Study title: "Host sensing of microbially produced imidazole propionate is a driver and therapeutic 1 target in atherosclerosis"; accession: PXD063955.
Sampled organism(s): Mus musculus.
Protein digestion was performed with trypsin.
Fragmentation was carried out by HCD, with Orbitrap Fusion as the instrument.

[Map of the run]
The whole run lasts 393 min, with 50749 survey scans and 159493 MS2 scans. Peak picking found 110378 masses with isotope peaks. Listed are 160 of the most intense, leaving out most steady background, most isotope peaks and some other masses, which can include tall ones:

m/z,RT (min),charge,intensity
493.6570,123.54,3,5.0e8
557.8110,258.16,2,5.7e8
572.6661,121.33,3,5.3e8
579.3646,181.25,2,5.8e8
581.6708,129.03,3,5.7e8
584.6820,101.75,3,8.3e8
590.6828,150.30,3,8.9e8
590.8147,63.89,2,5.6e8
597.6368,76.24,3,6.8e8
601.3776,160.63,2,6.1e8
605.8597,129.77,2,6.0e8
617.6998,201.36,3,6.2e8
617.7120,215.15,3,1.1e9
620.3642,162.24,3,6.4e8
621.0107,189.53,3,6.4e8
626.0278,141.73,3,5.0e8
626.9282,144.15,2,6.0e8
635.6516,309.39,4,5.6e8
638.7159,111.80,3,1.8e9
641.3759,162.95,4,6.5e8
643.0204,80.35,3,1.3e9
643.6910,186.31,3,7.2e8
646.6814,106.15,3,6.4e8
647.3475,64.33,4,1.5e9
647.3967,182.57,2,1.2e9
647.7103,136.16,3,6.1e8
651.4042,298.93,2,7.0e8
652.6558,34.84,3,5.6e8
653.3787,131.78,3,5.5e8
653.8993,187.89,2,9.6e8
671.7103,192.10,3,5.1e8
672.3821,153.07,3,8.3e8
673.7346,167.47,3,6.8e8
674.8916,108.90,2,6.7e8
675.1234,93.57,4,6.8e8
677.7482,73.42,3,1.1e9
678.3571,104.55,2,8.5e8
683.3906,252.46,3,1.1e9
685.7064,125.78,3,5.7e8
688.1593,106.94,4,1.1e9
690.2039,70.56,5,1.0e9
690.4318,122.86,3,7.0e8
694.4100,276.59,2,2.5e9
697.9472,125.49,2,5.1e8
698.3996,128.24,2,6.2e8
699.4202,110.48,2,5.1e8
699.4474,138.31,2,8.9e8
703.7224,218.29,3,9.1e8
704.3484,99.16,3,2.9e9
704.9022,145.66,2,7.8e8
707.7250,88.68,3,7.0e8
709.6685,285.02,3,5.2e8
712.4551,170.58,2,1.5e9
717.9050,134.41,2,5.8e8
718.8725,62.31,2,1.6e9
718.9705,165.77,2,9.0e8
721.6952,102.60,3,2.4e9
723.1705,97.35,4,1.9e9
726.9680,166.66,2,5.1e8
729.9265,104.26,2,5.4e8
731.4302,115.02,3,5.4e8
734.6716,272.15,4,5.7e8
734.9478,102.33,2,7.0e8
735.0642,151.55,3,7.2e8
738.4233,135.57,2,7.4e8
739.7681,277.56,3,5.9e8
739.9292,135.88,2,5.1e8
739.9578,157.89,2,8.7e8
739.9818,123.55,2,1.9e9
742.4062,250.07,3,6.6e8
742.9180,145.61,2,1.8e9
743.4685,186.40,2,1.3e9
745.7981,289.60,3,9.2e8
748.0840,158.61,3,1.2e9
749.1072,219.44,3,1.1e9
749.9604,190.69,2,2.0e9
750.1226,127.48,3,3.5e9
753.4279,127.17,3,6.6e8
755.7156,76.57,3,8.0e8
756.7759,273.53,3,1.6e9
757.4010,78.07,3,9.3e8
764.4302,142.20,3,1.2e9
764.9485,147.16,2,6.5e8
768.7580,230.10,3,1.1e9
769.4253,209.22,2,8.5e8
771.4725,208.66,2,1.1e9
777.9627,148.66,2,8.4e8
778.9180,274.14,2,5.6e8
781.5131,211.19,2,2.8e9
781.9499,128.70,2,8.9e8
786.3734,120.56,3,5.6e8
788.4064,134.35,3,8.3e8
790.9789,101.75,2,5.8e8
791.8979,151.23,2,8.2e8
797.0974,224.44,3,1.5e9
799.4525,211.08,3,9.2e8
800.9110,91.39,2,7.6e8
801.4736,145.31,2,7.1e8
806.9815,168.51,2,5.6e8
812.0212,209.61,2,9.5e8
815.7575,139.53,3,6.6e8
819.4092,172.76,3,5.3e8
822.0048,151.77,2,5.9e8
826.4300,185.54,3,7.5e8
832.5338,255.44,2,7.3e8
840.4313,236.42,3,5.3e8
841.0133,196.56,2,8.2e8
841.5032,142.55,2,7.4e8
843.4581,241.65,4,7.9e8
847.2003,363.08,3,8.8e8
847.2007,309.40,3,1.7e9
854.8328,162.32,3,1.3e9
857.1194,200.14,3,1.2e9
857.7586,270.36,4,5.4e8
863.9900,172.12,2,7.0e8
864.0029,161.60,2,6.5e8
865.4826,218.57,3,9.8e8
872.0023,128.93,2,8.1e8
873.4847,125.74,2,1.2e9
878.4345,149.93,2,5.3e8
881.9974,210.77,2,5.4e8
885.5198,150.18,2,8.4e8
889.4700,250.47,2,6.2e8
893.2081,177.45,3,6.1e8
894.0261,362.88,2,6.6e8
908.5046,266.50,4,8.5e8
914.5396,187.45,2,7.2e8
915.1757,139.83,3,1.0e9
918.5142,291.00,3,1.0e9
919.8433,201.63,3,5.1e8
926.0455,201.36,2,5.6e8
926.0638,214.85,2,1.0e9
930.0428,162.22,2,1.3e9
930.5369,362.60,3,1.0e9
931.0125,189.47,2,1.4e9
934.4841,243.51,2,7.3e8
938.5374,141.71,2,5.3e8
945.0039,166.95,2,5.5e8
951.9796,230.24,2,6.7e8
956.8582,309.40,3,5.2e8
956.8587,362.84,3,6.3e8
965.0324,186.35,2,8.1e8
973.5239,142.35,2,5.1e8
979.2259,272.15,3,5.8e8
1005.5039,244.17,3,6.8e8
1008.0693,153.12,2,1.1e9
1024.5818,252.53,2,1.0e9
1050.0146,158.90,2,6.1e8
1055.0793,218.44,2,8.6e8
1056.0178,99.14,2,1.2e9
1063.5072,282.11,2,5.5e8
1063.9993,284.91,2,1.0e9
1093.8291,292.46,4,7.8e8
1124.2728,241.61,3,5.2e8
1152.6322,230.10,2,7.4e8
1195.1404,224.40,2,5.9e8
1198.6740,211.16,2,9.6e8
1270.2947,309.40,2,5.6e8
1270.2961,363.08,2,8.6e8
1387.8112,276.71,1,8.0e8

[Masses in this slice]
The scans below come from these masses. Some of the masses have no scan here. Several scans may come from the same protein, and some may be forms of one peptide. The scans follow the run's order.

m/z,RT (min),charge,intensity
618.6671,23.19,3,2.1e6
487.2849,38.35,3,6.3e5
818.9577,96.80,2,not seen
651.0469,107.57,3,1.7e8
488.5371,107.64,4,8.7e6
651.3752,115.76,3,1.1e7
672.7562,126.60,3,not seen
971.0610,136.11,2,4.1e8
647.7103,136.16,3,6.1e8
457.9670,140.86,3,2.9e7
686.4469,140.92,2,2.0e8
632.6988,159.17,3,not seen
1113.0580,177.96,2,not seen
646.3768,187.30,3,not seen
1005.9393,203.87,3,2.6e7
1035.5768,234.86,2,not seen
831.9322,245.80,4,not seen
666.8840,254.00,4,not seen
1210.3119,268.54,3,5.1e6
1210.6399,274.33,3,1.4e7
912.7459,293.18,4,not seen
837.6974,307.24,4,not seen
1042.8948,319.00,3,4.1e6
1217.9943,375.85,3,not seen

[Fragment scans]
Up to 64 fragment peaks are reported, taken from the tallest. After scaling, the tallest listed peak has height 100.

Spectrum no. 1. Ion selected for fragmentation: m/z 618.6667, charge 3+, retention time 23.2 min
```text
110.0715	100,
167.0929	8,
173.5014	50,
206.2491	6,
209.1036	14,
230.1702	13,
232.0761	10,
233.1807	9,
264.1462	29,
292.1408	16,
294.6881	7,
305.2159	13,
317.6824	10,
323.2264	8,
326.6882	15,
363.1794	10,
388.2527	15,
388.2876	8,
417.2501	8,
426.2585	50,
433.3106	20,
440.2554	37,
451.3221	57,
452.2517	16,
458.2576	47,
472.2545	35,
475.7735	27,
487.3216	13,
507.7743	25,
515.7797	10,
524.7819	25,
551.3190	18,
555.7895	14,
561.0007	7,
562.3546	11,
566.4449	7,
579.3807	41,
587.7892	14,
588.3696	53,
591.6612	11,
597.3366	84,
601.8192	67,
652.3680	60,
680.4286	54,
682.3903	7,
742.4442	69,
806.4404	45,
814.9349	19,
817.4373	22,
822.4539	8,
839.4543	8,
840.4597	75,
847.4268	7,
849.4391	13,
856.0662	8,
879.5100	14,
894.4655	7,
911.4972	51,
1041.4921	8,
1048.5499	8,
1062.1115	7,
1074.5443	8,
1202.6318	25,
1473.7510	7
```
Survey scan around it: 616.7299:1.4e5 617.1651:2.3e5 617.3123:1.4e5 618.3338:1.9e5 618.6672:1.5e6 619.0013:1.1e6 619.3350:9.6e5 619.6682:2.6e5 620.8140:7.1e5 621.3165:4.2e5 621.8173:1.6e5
Ion assignments: 110.0715 -> immonium H, 597.3366 -> precursor-CH4SO(3+), 840.4597 -> y(4), 742.4442 -> b(5)-CH4SO, 601.8192 -> y(8)(2+), 652.3680 -> b(3), 451.3221 -> y(1), 680.4286 -> y(3), 588.3696 -> b(3)-CH4SO, 911.4972 -> y(5), 806.4404 -> b(5), 579.3807 -> y(2), 472.2545 -> b(6)(2+), 507.7743 -> b(7)(2+), 1202.6318 -> y(8), 524.7819 -> y(6)(2+), 433.3106 -> y(1)-H2O, 551.3190 -> b(2), 452.2517 -> b(1), 292.1408 -> internal PGH, 879.5100 -> b(6)-CH4SO, 587.7892 -> b(8)(2+), 209.1036 -> internal HA, 305.2159 -> intact tag, 487.3216 -> b(2)-CH4SO, 562.3546 -> y(2)-NH3, 363.1794 -> internal PGHA, 515.7797 -> y(6)-H2O(2+), 232.0761 -> internal AC[+57.0215], 1048.5499 -> y(6), 822.4539 -> y(4)-H2O, 894.4655 -> y(5)-NH3
Rank 1: [+304.2071]-M[+15.9949]VTPGHAC[+57.0215]TQK[+304.2071]
Estimated confidence: 99%

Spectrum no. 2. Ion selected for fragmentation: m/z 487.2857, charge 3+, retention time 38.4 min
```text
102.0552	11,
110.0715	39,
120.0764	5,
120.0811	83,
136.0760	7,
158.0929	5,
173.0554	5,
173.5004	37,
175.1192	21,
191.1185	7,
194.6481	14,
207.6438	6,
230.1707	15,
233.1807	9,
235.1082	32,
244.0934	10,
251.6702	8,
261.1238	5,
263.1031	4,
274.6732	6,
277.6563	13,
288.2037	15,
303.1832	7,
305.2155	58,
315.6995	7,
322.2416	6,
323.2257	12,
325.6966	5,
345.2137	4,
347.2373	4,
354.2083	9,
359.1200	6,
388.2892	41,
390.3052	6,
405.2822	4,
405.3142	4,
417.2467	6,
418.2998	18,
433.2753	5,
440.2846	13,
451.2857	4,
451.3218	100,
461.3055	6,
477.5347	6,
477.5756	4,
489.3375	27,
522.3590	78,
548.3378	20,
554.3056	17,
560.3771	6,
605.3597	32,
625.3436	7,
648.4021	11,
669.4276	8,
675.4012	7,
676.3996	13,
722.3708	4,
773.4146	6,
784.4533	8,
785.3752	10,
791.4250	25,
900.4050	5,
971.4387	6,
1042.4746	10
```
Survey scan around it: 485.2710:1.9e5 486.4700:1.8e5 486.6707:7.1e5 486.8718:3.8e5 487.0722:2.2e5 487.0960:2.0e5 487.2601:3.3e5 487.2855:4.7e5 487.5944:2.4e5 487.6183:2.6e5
Ion assignments: 451.3218 -> y(1), 120.0811 -> immonium F, 522.3590 -> y(2), 305.2155 -> intact tag, 605.3597 -> b(3), 791.4250 -> b(5), 548.3378 -> b(2), 676.3996 -> b(4), 648.4021 -> a(4), 244.0934 -> internal DGA, 784.4533 -> y(4), 669.4276 -> y(3), 303.1832 -> b(3)(2+), 359.1200 -> internal DGAD, 773.4146 -> b(5)-H2O, 274.6732 -> b(2)(2+), 405.3142 -> a(1)
Rank 1: K[+304.2071]DGADFAK[+304.2071]
Estimated confidence: 85%
Other candidates: something else 15%

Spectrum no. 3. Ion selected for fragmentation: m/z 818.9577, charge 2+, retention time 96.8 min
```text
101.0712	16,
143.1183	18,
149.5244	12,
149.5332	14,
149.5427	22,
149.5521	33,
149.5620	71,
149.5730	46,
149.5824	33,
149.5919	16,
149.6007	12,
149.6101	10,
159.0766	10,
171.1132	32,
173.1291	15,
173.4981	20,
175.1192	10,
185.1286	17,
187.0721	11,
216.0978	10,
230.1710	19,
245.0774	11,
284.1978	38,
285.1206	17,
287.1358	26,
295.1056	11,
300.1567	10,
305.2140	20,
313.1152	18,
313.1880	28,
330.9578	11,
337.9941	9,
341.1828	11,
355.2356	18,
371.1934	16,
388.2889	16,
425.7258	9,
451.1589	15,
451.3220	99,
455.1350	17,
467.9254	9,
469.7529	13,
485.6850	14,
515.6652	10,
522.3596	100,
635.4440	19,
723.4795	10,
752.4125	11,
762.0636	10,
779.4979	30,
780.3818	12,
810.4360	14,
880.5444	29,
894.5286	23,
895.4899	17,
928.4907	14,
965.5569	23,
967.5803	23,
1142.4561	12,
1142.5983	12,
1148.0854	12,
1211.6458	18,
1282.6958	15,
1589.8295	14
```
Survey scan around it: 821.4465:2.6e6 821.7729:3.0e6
Ion assignments: 522.3596 -> y(2), 451.3220 -> y(1), 284.1978 -> b(3), 171.1132 -> b(2), 779.4979 -> y(5), 880.5444 -> y(6), 967.5803 -> y(7), 305.2140 -> intact tag, 635.4440 -> y(3), 1211.6458 -> y(9), 143.1183 -> a(2), 355.2356 -> b(4), 371.1934 -> internal LAAD, 1282.6958 -> y(10)
Rank 1: GILAADESTGSIAK[+304.2071]
Estimated confidence: 99%

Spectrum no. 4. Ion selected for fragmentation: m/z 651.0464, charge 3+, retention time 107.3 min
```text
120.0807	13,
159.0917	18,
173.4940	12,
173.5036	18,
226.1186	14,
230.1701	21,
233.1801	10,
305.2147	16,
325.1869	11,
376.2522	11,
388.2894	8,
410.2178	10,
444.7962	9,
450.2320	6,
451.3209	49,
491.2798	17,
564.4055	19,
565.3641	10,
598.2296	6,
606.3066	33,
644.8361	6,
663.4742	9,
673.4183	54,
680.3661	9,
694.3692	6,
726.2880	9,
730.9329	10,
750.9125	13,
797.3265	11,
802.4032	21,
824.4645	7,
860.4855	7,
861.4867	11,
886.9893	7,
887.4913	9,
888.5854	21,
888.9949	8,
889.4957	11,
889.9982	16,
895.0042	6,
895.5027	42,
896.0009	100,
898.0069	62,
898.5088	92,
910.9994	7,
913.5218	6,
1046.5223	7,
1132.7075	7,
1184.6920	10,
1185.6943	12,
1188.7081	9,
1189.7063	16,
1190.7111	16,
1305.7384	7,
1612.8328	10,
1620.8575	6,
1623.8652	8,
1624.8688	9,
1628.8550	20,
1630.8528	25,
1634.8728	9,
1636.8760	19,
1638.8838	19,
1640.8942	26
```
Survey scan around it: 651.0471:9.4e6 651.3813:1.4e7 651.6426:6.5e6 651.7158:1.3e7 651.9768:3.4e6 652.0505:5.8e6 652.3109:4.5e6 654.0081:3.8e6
Ion assignments: 673.4183 -> y(9)(2+), 451.3209 -> y(1), 606.3066 -> b(3), 888.5854 -> y(5), 802.4032 -> b(5)-NH3, 564.4055 -> y(2), 491.2798 -> b(2), 305.2147 -> intact tag, 120.0807 -> immonium F, 750.9125 -> b(11)(2+), 325.1869 -> internal PQV, 376.2522 -> b(1), 730.9329 -> y(10)(2+), 410.2178 -> b(5)(2+), 663.4742 -> y(3), 444.7962 -> y(5)(2+), 1046.5223 -> b(7)-NH3, 1132.7075 -> y(7), 450.2320 -> b(6)-NH3(2+), 694.3692 -> b(10)(2+), 644.8361 -> b(9)(2+)
Rank 1: [+304.2071]-ADDGRPFPQVIK[+304.2071]
Estimated confidence: 99%

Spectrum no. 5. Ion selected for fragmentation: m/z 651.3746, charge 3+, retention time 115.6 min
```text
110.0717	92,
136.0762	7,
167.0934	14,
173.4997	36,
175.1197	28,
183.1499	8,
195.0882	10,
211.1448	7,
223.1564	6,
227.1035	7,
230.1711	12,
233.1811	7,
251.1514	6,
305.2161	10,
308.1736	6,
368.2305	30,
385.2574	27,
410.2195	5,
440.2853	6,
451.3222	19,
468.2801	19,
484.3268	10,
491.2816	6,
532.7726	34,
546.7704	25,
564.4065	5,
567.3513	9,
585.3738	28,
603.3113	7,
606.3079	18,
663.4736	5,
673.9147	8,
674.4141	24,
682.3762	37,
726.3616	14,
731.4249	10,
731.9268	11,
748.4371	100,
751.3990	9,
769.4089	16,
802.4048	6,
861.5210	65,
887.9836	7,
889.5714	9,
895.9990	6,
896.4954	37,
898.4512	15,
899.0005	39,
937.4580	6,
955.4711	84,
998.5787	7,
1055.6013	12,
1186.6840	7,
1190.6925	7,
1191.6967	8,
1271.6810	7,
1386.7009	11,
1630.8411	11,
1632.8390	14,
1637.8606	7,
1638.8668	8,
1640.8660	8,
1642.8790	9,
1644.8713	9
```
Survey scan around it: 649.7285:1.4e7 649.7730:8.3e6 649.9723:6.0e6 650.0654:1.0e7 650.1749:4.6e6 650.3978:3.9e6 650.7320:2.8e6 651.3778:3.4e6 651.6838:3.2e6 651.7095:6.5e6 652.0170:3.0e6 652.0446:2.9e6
Relative to scan 4, the neutral mass is about 0.98 Da heavier. The peaks in common include that scan's b(2), b(3), b(5)(2+), y(1), y(2) and y(3). Shifted by that mass, divided by the ion's charge: that scan's b(11)(2+) to 751.3990, y(5) to 889.5714, y(9)(2+) to 673.9147, y(10)(2+) to 731.4249.
Ion assignments: 451.3222 -> y(1), 606.3079 -> b(3), 731.9268 -> y(10)(2+)+i, 305.2161 -> intact tag, 731.4249 -> y(10)(2+), 889.5714 -> y(5), 751.3990 -> b(11)(2+), 567.3513 -> y(7)(2+), 673.9147 -> y(9)(2+), 491.2816 -> b(2), 802.4048 -> b(5)-NH3, 410.2195 -> b(5)(2+), 663.4736 -> y(3), 564.4065 -> y(2)
Rank 1: [+304.2071]-ADDGRPFPQ[+0.9840]VIK[+304.2071]
Estimated confidence: 80%
Other candidates: something else 20%

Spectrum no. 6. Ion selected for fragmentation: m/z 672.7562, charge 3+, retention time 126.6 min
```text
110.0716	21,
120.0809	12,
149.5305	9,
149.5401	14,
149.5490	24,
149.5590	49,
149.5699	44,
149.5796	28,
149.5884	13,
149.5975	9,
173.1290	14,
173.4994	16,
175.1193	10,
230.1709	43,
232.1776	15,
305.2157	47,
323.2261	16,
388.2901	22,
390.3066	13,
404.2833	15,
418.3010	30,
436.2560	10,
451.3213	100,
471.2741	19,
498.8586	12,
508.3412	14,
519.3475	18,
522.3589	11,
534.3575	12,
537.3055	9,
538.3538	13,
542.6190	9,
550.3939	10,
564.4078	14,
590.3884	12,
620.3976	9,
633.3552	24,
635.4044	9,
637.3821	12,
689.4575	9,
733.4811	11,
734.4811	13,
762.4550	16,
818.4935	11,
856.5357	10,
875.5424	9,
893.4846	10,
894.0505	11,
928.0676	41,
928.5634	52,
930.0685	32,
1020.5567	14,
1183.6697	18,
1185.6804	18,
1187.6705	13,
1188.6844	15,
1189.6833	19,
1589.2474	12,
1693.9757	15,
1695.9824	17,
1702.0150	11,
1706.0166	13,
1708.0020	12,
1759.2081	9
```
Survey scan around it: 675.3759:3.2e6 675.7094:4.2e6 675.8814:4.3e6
Ion assignments: 451.3213 -> y(1), 305.2157 -> intact tag, 418.3010 -> b(1), 519.3475 -> b(2), 1020.5567 -> b(7), 390.3066 -> a(1), 590.3884 -> b(3), 498.8586 -> y(3)(2+), 818.4935 -> b(5), 689.4575 -> b(4)
Rank 1: [+304.2071]-LTAVESDLK[+304.2071]K[+304.2071]
Estimated confidence: 98%

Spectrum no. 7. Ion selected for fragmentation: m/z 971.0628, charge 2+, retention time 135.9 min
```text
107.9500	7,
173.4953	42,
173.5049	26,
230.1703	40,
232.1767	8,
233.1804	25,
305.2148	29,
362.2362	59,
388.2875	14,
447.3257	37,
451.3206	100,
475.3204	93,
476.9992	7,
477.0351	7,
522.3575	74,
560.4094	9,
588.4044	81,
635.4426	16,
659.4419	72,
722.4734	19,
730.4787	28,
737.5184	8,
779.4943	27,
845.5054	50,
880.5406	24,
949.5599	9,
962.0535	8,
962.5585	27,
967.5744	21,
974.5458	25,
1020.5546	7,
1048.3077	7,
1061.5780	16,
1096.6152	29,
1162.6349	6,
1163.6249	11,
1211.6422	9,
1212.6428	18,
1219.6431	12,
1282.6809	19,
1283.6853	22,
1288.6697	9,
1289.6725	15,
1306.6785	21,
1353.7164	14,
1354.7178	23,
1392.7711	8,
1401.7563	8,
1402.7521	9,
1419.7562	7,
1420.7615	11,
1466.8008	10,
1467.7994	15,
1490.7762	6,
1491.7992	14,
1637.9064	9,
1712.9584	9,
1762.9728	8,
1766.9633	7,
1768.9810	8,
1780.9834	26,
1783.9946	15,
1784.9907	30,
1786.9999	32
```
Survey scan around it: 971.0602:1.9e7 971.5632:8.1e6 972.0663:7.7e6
Relative to scan 3, this peptide measures about 304.21 Da heavier. The peaks in common include that scan's y(1), y(2), y(3), y(5), y(6), y(7), y(9) and y(10). Shifted by that mass: that scan's b(2) to 475.3204, b(3) to 588.4044, b(4) to 659.4419.
Ion assignments: 451.3206 -> y(1), 475.3204 -> b(2), 588.4044 -> b(3), 522.3575 -> y(2), 659.4419 -> b(4), 362.2362 -> b(1), 845.5054 -> b(6), 447.3257 -> a(2), 1096.6152 -> y(8), 305.2148 -> intact tag, 730.4787 -> b(5), 779.4943 -> y(5), 974.5458 -> b(7), 880.5406 -> y(6), 1354.7178 -> y(11)+i, 1283.6853 -> y(10)+i, 1306.6785 -> b(11), 967.5744 -> y(7), 1282.6809 -> y(10), 722.4734 -> y(4), 635.4426 -> y(3), 1061.5780 -> b(8), 1467.7994 -> y(12)+i, 1353.7164 -> y(11), 1219.6431 -> b(10), 1420.7615 -> b(12)+i, 1466.8008 -> y(12), 1211.6422 -> y(9), 1288.6697 -> b(11)-H2O, 949.5599 -> y(7)-H2O, 1402.7521 -> b(12)-H2O+i, 560.4094 -> a(3), 1401.7563 -> b(12)-H2O, 962.0535 -> precursor-H2O(2+), 1419.7562 -> b(12), 1162.6349 -> b(9)
Rank 1: [+304.2071]-GILAADESTGSIAK[+304.2071]
Estimated confidence: 99%

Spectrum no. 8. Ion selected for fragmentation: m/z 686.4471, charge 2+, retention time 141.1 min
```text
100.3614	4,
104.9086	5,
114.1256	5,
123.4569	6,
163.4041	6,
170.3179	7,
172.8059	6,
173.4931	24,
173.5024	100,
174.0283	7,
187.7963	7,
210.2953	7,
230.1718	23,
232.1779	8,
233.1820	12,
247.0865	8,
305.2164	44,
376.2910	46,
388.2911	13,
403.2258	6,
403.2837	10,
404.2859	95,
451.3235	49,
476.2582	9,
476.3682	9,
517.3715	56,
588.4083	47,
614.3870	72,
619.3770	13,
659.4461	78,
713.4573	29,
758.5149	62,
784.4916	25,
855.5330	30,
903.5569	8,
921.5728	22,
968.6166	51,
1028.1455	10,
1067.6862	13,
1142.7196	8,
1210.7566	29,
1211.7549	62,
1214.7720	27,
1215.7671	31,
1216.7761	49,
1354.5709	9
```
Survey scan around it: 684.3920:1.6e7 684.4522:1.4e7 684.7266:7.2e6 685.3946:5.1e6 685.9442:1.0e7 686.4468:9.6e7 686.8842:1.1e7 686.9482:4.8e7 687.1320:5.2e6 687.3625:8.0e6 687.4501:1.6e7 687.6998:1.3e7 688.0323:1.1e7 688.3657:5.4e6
Ion assignments: 404.2859 -> b(1), 659.4461 -> b(4), 614.3870 -> y(2), 758.5149 -> b(5), 517.3715 -> b(2), 968.6166 -> y(6), 451.3235 -> y(1), 588.4083 -> b(3), 376.2910 -> a(1), 305.2164 -> intact tag, 855.5330 -> y(5), 713.4573 -> y(3), 784.4916 -> y(4), 921.5728 -> b(6)
Rank 1: [+304.2071]-VLAAVYK[+304.2071]
Estimated confidence: 99%

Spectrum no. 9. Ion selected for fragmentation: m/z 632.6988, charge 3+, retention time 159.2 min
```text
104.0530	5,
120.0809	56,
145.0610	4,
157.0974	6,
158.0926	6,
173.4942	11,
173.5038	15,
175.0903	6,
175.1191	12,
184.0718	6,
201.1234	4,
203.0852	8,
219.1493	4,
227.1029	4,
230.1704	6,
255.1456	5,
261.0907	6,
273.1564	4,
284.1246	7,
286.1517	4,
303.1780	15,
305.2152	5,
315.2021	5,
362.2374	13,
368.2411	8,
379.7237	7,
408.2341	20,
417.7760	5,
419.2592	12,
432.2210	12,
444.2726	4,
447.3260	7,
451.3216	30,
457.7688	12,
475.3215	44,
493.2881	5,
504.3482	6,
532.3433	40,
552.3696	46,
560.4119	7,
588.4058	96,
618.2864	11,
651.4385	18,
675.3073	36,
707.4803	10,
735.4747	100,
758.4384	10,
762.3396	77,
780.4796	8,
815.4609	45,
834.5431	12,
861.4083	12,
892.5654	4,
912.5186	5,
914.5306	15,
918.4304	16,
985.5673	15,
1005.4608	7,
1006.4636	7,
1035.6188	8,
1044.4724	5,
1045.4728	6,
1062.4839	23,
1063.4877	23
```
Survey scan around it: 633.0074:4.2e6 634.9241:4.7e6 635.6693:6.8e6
Ion assignments: 552.3696 -> y(2), 815.4609 -> b(5), 532.3433 -> b(2), 451.3216 -> y(1), 651.4385 -> y(3), 914.5306 -> b(6), 985.5673 -> b(7), 419.2592 -> b(1), 758.4384 -> b(4), 780.4796 -> y(4), 284.1246 -> internal PEG, 504.3482 -> a(2), 104.0530 -> immonium M, 305.2152 -> intact tag
Rank 1: [+304.2071]-NLPEGVAMEVTK[+304.2071]
Estimated confidence: 99%

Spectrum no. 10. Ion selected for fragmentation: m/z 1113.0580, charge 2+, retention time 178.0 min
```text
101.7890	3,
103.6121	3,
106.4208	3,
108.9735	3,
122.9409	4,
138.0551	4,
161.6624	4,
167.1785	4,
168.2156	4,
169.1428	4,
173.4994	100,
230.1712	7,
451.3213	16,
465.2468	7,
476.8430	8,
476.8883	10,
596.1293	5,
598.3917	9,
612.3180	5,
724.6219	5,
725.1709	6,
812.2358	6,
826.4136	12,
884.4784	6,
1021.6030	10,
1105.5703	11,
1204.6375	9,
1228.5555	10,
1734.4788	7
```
Ion assignments: 451.3213 -> y(1), 826.4136 -> b(4), 1228.5555 -> b(8), 598.3917 -> y(2), 465.2468 -> b(1), 884.4784 -> y(5), 612.3180 -> b(2)
Rank 1: [+304.2071]-C[+57.0215]FVDGSEEIGNDFK[+304.2071]
Estimated confidence: 99%

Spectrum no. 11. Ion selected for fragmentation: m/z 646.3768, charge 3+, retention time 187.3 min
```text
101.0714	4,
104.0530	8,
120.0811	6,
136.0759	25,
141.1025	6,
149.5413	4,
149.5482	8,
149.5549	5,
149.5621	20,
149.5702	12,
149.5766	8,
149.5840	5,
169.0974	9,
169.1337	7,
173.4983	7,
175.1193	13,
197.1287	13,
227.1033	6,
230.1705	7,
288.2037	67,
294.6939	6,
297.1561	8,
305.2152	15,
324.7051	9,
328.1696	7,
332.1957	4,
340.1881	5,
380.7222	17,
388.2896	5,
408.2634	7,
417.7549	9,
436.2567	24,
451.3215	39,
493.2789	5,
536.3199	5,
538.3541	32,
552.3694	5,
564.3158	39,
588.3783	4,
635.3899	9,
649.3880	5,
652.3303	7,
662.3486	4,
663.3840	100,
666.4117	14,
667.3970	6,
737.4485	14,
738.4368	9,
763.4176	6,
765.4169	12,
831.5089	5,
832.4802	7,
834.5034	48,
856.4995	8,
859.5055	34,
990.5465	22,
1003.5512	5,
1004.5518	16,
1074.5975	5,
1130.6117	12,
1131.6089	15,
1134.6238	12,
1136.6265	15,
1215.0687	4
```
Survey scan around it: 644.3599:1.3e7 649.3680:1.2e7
Ion assignments: 663.3840 -> b(4), 834.5034 -> y(5), 451.3215 -> y(1), 564.3158 -> b(3), 859.5055 -> b(6), 538.3541 -> y(2), 436.2567 -> b(1), 990.5465 -> b(7), 305.2152 -> intact tag, 737.4485 -> y(4), 666.4117 -> y(3), 197.1287 -> internal VP, 324.7051 -> y(3)-H2O(2+), 417.7549 -> y(5)(2+), 169.0974 -> internal PA, 635.3899 -> a(4), 104.0530 -> immonium M, 297.1561 -> internal PAQ, 328.1696 -> internal PVM, 169.1337 -> internal VP-CO, 408.2634 -> a(1), 141.1025 -> internal PA-CO, 493.2789 -> b(2), 831.5089 -> a(6), 649.3880 -> y(3)-NH3, 536.3199 -> a(3), 101.0714 -> immonium Q
Rank 1: [+304.2071]-MGAVPVMIPAQSK[+304.2071]
Estimated confidence: 99%

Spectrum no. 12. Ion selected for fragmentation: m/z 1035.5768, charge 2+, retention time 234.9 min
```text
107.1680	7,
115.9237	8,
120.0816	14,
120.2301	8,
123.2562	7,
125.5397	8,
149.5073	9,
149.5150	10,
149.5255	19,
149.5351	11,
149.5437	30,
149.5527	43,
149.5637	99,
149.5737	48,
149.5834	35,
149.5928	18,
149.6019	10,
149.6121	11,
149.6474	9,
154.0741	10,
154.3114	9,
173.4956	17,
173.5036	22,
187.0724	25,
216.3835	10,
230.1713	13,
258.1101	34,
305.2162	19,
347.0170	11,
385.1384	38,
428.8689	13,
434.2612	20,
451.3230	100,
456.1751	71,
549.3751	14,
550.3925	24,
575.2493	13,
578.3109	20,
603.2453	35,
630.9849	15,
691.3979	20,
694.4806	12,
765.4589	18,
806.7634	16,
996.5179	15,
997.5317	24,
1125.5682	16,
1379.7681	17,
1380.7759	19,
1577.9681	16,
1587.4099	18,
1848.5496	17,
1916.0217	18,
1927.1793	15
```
Ion assignments: 451.3230 -> y(1), 691.3979 -> b(4), 434.2612 -> b(1), 578.3109 -> b(3), 1380.7759 -> y(8)+i, 305.2162 -> intact tag, 765.4589 -> y(3), 1379.7681 -> y(8), 120.0816 -> immonium F
Rank 1: [+304.2071]-EGSLPLQFEWQK[+304.2071]
Estimated confidence: 90%

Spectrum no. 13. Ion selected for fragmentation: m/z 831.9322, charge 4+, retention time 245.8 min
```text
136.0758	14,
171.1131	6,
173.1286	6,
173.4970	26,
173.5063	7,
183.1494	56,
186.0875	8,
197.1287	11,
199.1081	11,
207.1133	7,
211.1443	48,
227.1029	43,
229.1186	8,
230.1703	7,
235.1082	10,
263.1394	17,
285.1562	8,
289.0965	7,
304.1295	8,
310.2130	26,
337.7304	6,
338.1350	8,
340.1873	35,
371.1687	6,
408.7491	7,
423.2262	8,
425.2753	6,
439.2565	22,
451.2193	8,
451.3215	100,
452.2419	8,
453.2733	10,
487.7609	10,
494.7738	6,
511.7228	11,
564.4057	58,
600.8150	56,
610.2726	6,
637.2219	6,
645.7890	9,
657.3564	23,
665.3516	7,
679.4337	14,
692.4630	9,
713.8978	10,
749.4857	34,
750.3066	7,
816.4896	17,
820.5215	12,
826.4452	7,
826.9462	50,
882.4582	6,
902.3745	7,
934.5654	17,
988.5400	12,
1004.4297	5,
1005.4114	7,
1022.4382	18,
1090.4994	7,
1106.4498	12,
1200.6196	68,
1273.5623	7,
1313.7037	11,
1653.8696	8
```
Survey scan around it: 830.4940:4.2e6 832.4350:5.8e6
Ion assignments: 451.3215 -> y(1), 1200.6196 -> y(8), 564.4057 -> y(2), 183.1494 -> internal PI-CO, 600.8150 -> y(8)(2+), 826.9462 -> y(12)(2+), 211.1443 -> internal PI, 227.1029 -> internal EP, 340.1873 -> internal PEI, 310.2130 -> internal IVP, 657.3564 -> y(9)(2+), 439.2565 -> internal PIVE, 1022.4382 -> b(9), 816.4896 -> y(4), 679.4337 -> y(3), 136.0758 -> immonium Y, 988.5400 -> y(6), 197.1287 -> internal VP, 199.1081 -> internal EP-CO, 1313.7037 -> y(9), 713.8978 -> y(10)(2+), 235.1082 -> b(2), 453.2733 -> internal PEIL, 285.1562 -> internal NGI, 304.1295 -> b(3)-H2O, 229.1186 -> internal VE, 289.0965 -> internal C[+57.0215]Q, 207.1133 -> a(2), 665.3516 -> internal PIVEPE, 1005.4114 -> b(9)-NH3, 408.7491 -> y(4)(2+), 637.2219 -> internal PDGDHD, 371.1687 -> internal QQN, 494.7738 -> y(6)(2+), 882.4582 -> y(13)-H2O(2+), 171.1131 -> internal GI, 1004.4297 -> b(9)-H2O
Rank 1: YASIC[+57.0215]QQNGIVPIVEPEILPDGDHDLK[+304.2071]
Estimated confidence: 90%

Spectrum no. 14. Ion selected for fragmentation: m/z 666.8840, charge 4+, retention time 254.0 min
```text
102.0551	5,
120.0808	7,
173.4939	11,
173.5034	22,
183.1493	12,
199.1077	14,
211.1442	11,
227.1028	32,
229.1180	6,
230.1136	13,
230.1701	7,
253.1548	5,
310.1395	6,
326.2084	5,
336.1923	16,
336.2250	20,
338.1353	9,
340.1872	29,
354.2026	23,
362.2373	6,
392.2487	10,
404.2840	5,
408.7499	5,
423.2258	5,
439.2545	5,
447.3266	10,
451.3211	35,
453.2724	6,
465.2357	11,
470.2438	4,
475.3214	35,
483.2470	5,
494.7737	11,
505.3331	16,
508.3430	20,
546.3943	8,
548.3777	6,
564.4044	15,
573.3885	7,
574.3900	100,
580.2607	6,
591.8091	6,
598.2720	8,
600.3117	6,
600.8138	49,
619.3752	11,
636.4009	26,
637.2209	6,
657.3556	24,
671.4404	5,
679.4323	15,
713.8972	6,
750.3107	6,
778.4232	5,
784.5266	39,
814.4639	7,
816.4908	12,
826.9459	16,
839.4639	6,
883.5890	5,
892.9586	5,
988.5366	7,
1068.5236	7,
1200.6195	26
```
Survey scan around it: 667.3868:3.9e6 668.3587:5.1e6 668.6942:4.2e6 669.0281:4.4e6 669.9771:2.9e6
Against scan 13, the neutral mass is about 660.19 Da lighter. Recurring here: scan 13's y(4)(2+), y(6), y(6)(2+), y(8), y(8)(2+), y(9)(2+), y(10)(2+) and y(12)(2+). Moved by the same mass: scan 13's b(9) to 362.2373 (b(1) here).
Ion assignments: 574.3900 -> b(3), 600.8138 -> y(8)(2+), 784.5266 -> b(5), 451.3211 -> y(1), 475.3214 -> b(2), 227.1028 -> internal EP, 340.1872 -> internal PEI, 1200.6195 -> y(8), 657.3556 -> y(9)(2+), 826.9459 -> y(12)(2+), 564.4044 -> y(2), 679.4323 -> y(3), 199.1077 -> internal EP-CO, 183.1493 -> internal PI-CO, 816.4908 -> y(4), 494.7737 -> y(6)(2+), 211.1442 -> internal PI, 447.3266 -> a(2), 546.3943 -> a(3), 988.5366 -> y(6), 713.8972 -> y(10)(2+), 591.8091 -> y(8)-H2O(2+), 362.2373 -> b(1), 453.2724 -> internal PEIL, 229.1180 -> internal VE, 637.2209 -> internal PDGDHD, 778.4232 -> y(11)(2+), 102.0551 -> immonium E, 408.7499 -> y(4)(2+), 883.5890 -> b(6), 671.4404 -> b(4), 439.2545 -> internal PIVE
Rank 1: [+304.2071]-GIVPIVEPEILPDGDHDLK[+304.2071]
Estimated confidence: 99%

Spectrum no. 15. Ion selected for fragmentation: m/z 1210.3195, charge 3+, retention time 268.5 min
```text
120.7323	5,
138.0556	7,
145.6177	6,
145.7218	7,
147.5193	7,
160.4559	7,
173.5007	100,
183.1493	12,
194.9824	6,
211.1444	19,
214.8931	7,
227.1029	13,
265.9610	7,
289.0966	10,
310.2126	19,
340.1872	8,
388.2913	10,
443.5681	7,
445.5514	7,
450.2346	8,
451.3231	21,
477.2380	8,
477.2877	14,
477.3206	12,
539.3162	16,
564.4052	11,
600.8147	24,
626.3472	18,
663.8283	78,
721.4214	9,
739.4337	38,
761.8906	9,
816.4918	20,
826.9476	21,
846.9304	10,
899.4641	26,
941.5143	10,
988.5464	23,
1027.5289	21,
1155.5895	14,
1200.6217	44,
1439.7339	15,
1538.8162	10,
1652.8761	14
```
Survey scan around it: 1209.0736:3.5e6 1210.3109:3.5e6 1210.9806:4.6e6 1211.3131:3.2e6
Against scan 13, the neutral mass is about 304.24 Da heavier. Shared peaks include scan 13's y(1), y(2), y(4), y(6), y(8), y(8)(2+) and y(12)(2+).
Ion assignments: 1200.6217 -> y(8), 739.4337 -> b(4), 899.4641 -> b(5), 600.8147 -> y(8)(2+), 988.5464 -> y(6), 451.3231 -> y(1), 1027.5289 -> b(6), 826.9476 -> y(12)(2+), 816.4918 -> y(4), 310.2126 -> internal IVP, 211.1444 -> internal PI, 626.3472 -> b(3), 539.3162 -> b(2), 1439.7339 -> b(10), 1155.5895 -> b(7), 1652.8761 -> y(12), 227.1029 -> internal EP, 183.1493 -> internal PI-CO, 564.4052 -> y(2), 289.0966 -> internal C[+57.0215]Q, 721.4214 -> b(4)-H2O, 340.1872 -> internal PEI
Rank 1: [+304.2071]-YASIC[+57.0215]QQNGIVPIVEPEILPDGDHDLK[+304.2071]
Estimated confidence: 90%

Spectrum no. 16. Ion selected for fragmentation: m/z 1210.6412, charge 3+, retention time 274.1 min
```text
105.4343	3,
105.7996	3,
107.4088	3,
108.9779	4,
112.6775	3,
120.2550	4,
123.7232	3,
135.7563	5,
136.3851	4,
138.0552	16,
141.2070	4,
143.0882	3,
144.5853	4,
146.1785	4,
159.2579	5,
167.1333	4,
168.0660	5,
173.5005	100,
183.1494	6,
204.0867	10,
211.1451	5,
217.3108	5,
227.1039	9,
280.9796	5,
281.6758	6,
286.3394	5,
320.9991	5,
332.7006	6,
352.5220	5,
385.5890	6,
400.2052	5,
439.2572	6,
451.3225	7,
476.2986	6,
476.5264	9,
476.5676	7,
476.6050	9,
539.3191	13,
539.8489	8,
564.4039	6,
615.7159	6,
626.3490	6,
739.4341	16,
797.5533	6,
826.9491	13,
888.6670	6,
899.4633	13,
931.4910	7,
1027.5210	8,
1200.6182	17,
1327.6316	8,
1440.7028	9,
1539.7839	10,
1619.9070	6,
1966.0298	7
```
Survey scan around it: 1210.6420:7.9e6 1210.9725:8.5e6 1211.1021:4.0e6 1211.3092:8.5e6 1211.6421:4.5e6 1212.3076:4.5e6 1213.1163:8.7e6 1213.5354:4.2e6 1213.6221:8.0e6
Compared with scan 15, this peptide measures about 0.97 Da heavier. The peaks in common include that scan's b(3), b(4), b(5), b(6), y(1), y(2), y(8) and y(12)(2+). Moved by the same mass: scan 15's b(10) to 1440.7028.
Ion assignments: 1200.6182 -> y(8), 739.4341 -> b(4), 826.9491 -> y(12)(2+), 539.3191 -> b(2), 899.4633 -> b(5), 1539.7839 -> b(11), 1440.7028 -> b(10), 1027.5210 -> b(6), 1327.6316 -> b(9), 451.3225 -> y(1), 439.2572 -> internal PIVE, 564.4039 -> y(2), 626.3490 -> b(3)
Rank 1: [+304.2071]-YASIC[+57.0215]QQN[+0.9840]GIVPIVEPEILPDGDHDLK[+304.2071]
Estimated confidence: 80%
Other candidates: [+304.2071]-YASIC[+57.0215]QQ[+0.9840]NGIVPIVEPEILPDGDHDLK[+304.2071] 5%

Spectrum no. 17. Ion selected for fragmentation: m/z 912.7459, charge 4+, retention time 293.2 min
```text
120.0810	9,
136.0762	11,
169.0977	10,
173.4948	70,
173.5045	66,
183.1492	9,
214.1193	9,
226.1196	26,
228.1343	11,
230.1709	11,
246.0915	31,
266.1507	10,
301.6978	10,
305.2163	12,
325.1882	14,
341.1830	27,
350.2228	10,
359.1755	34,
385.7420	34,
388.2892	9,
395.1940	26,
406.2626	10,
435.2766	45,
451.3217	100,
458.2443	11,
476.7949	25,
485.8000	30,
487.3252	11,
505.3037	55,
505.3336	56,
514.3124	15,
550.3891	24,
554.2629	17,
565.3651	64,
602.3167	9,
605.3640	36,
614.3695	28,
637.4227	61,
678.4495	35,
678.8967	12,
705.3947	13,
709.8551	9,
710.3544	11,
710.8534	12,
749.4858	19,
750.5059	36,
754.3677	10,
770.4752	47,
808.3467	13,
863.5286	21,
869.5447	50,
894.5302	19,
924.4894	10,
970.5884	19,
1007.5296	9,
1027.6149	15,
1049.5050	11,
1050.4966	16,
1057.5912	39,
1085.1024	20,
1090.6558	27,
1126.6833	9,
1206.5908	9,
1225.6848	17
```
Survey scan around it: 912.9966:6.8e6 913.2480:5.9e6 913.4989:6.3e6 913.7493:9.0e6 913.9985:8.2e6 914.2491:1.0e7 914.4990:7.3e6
Ion assignments: 451.3217 -> y(1), 565.3651 -> y(2), 505.3336 -> b(2), 869.5447 -> b(6), 770.4752 -> b(5), 678.4495 -> y(3), 1090.6558 -> y(7), 863.5286 -> y(5), 749.4858 -> y(4), 325.1882 -> internal AVPG, 305.2163 -> intact tag, 487.3252 -> b(2)-H2O, 406.2626 -> b(1), 266.1507 -> internal PPA, 120.0810 -> immonium F
Rank 1: [+304.2071]-TVPPAVPGVTFLSGGQSEEEASINLNAINK[+304.2071]
Estimated confidence: 90%

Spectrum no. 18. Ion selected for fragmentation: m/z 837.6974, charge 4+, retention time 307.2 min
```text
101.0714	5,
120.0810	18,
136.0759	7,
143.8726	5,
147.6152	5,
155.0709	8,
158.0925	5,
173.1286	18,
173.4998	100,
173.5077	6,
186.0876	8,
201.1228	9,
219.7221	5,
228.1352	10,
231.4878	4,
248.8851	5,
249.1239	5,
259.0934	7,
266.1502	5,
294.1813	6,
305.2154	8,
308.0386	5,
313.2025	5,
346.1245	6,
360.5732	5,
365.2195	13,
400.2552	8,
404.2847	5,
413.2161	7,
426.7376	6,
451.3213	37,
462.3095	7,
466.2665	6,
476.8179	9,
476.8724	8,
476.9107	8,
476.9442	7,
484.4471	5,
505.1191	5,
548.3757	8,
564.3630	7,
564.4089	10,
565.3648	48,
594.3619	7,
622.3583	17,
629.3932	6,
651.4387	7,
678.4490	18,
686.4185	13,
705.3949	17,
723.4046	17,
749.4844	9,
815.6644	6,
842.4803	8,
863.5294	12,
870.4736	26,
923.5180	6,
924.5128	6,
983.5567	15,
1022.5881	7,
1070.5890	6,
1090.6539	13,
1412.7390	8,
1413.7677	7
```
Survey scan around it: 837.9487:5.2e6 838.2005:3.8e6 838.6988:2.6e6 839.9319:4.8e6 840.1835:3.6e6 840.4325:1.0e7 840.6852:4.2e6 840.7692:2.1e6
Ion assignments: 565.3648 -> y(2), 451.3213 -> y(1), 678.4490 -> y(3), 120.0810 -> immonium F, 173.1286 -> a(2), 705.3949 -> b(8)-H2O, 723.4046 -> b(8), 365.2195 -> internal VPPA, 1090.6539 -> y(7), 863.5294 -> y(5), 749.4844 -> y(4), 201.1228 -> b(2), 305.2154 -> intact tag, 413.2161 -> internal NLNA, 346.1245 -> internal SEE, 1070.5890 -> b(11), 466.2665 -> b(5), 923.5180 -> b(10), 294.1813 -> internal VPP, 101.0714 -> immonium Q, 266.1502 -> internal PPA
Rank 1: TVPPAVTGVTFLSGGQSEEEASINLNAINK[+304.2071]
Estimated confidence: 90%

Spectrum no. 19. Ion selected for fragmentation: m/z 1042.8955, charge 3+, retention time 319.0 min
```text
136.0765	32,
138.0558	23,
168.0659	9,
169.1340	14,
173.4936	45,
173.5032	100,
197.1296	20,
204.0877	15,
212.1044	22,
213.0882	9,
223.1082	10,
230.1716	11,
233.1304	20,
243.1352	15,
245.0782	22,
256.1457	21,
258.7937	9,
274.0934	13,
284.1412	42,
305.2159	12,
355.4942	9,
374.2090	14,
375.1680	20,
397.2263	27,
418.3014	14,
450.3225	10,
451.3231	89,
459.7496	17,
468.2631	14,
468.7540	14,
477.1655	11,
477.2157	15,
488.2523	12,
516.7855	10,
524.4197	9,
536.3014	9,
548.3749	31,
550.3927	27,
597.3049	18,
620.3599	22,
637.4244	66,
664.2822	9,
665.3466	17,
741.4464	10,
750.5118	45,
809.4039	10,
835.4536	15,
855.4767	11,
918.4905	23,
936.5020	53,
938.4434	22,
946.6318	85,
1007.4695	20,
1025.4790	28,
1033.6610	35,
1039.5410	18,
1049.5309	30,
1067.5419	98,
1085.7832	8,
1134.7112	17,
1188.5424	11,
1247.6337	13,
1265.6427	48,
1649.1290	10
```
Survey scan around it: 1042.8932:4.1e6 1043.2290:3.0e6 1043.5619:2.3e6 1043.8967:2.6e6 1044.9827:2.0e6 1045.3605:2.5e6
Ion assignments: 1067.5419 -> b(7), 451.3231 -> y(1), 946.6318 -> y(6), 637.4244 -> y(3), 936.5020 -> b(6), 1265.6427 -> b(9), 750.5118 -> y(4), 284.1412 -> internal PW, 1033.6610 -> y(7), 1049.5309 -> b(7)-H2O, 397.2263 -> internal PWL, 550.3927 -> y(2), 918.4905 -> b(6)-H2O, 620.3599 -> b(3), 256.1457 -> internal PW-CO, 197.1296 -> internal PV, 1039.5410 -> a(7), 597.3049 -> internal PWLAE, 1134.7112 -> y(8), 835.4536 -> b(5), 418.3014 -> b(1), 169.1340 -> internal PV-CO, 468.2631 -> internal PWLA, 1247.6337 -> b(9)-H2O, 305.2159 -> intact tag
Rank 1: [+304.2071]-LSDSQTMPTPWLAEMTSPVISVK[+304.2071]
Estimated confidence: 99%

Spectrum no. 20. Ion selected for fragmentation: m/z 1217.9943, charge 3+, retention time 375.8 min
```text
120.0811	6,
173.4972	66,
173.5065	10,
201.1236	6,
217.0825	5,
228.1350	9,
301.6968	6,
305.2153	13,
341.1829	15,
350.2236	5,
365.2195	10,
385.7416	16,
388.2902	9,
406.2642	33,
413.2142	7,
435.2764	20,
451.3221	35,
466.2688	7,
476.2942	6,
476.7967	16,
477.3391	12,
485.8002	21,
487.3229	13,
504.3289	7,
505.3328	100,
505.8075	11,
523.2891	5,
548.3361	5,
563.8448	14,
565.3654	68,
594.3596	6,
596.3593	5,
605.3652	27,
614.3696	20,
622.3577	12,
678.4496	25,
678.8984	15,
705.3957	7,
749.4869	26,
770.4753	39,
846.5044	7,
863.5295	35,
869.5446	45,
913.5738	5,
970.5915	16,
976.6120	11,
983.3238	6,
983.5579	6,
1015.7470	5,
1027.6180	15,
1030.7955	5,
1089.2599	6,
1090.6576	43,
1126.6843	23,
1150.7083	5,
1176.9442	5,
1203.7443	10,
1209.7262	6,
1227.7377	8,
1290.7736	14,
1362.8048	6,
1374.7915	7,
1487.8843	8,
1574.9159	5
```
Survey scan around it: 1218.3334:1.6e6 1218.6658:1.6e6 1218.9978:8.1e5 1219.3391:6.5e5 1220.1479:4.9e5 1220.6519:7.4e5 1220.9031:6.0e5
Against scan 18, the neutral mass is about 304.20 Da heavier. The peaks in common include that scan's y(1), y(2), y(3), y(4), y(5) and y(7). Moved by the same mass: that scan's b(2) to 505.3328, b(5) to 770.4753, b(8) to 1027.6180, b(10) to 1227.7377, b(11) to 1374.7915.
Ion assignments: 505.3328 -> b(2), 565.3654 -> y(2), 869.5446 -> b(6), 1090.6576 -> y(7), 770.4753 -> b(5), 451.3221 -> y(1), 863.5295 -> y(5), 406.2642 -> b(1), 749.4869 -> y(4), 678.4496 -> y(3), 1126.6843 -> b(9), 970.5915 -> b(7), 1027.6180 -> b(8), 1290.7736 -> y(9), 487.3229 -> b(2)-H2O, 305.2153 -> intact tag, 477.3391 -> a(2), 976.6120 -> y(6), 1203.7443 -> y(8), 365.2195 -> internal VPPA, 228.1350 -> internal IN, 1227.7377 -> b(10), 1487.8843 -> b(12), 466.2688 -> internal PPAVT, 846.5044 -> y(5)-NH3, 413.2142 -> internal NLNA, 1374.7915 -> b(11), 201.1236 -> internal VT, 120.0811 -> immonium F, 1209.7262 -> b(10)-H2O, 1574.9159 -> b(13), 548.3361 -> y(2)-NH3, 523.2891 -> internal PPAVTG, 217.0825 -> internal SE
Rank 1: [+304.2071]-TVPPAVTGVTFLSGGQSEEEASINLNAINK[+304.2071]
Estimated confidence: 99%

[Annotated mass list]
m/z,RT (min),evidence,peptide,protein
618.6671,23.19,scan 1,[+304.2071]-M[+15.9949]VTPGHAC[+57.0215]TQK[+304.2071],Aldoa
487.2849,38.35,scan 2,K[+304.2071]DGADFAK[+304.2071],Aldoa (or a close relative)
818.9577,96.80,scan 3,GILAADESTGSIAK[+304.2071],Aldoa
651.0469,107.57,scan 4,[+304.2071]-ADDGRPFPQVIK[+304.2071],Aldoa
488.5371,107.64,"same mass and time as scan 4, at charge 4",[+304.2071]-ADDGRPFPQVIK[+304.2071],Aldoa
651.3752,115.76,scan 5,[+304.2071]-ADDGRPFPQ[+0.9840]VIK[+304.2071] (uncertain),"Aldoa, if the peptide is right"
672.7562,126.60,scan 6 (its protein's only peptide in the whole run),[+304.2071]-LTAVESDLK[+304.2071]K[+304.2071],Colec12 (rests on one peptide)
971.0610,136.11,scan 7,[+304.2071]-GILAADESTGSIAK[+304.2071],Aldoa
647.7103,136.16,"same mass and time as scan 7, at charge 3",[+304.2071]-GILAADESTGSIAK[+304.2071],Aldoa
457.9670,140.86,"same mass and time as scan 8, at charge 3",[+304.2071]-VLAAVYK[+304.2071],Aldoa (or a close relative)
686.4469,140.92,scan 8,[+304.2071]-VLAAVYK[+304.2071],Aldoa (or a close relative)
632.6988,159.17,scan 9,[+304.2071]-NLPEGVAMEVTK[+304.2071],Mrps10
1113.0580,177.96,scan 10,[+304.2071]-C[+57.0215]FVDGSEEIGNDFK[+304.2071],Cxadr
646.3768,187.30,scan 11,[+304.2071]-MGAVPVMIPAQSK[+304.2071],Cxadr
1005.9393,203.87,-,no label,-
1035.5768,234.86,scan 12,[+304.2071]-EGSLPLQFEWQK[+304.2071],Cxadr
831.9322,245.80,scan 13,YASIC[+57.0215]QQNGIVPIVEPEILPDGDHDLK[+304.2071],Aldoa (or a close relative)
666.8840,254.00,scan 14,[+304.2071]-GIVPIVEPEILPDGDHDLK[+304.2071],Aldoa (or a close relative)
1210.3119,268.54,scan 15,[+304.2071]-YASIC[+57.0215]QQNGIVPIVEPEILPDGDHDLK[+304.2071],Aldoa (or a close relative)
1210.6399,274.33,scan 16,[+304.2071]-YASIC[+57.0215]QQN[+0.9840]GIVPIVEPEILPDGDHDLK[+304.2071] (site uncertain),Aldoa (or a close relative)
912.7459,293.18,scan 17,[+304.2071]-TVPPAVPGVTFLSGGQSEEEASINLNAINK[+304.2071],a variant or close relative of Aldoa
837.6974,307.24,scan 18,TVPPAVTGVTFLSGGQSEEEASINLNAINK[+304.2071],Aldoa
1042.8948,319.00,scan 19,[+304.2071]-LSDSQTMPTPWLAEMTSPVISVK[+304.2071],Cxadr
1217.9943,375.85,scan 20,[+304.2071]-TVPPAVTGVTFLSGGQSEEEASINLNAINK[+304.2071],Aldoa

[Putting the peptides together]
- Scans 1, 2, 3, 4, 7, 8, 13, 14, 15, 16, 17, 18 and 20: 9 peptides of Fructose-bisphosphate aldolase A (Aldoa, P05064) or of its close relatives. Scan 5 may belong here too.
- Scans 10, 11, 12 and 19: 4 peptides of Coxsackievirus and adenovirus receptor homolog (Cxadr, P97792). These scans cover residues 146-159, 166-200 and 348-360 of its 365 residues.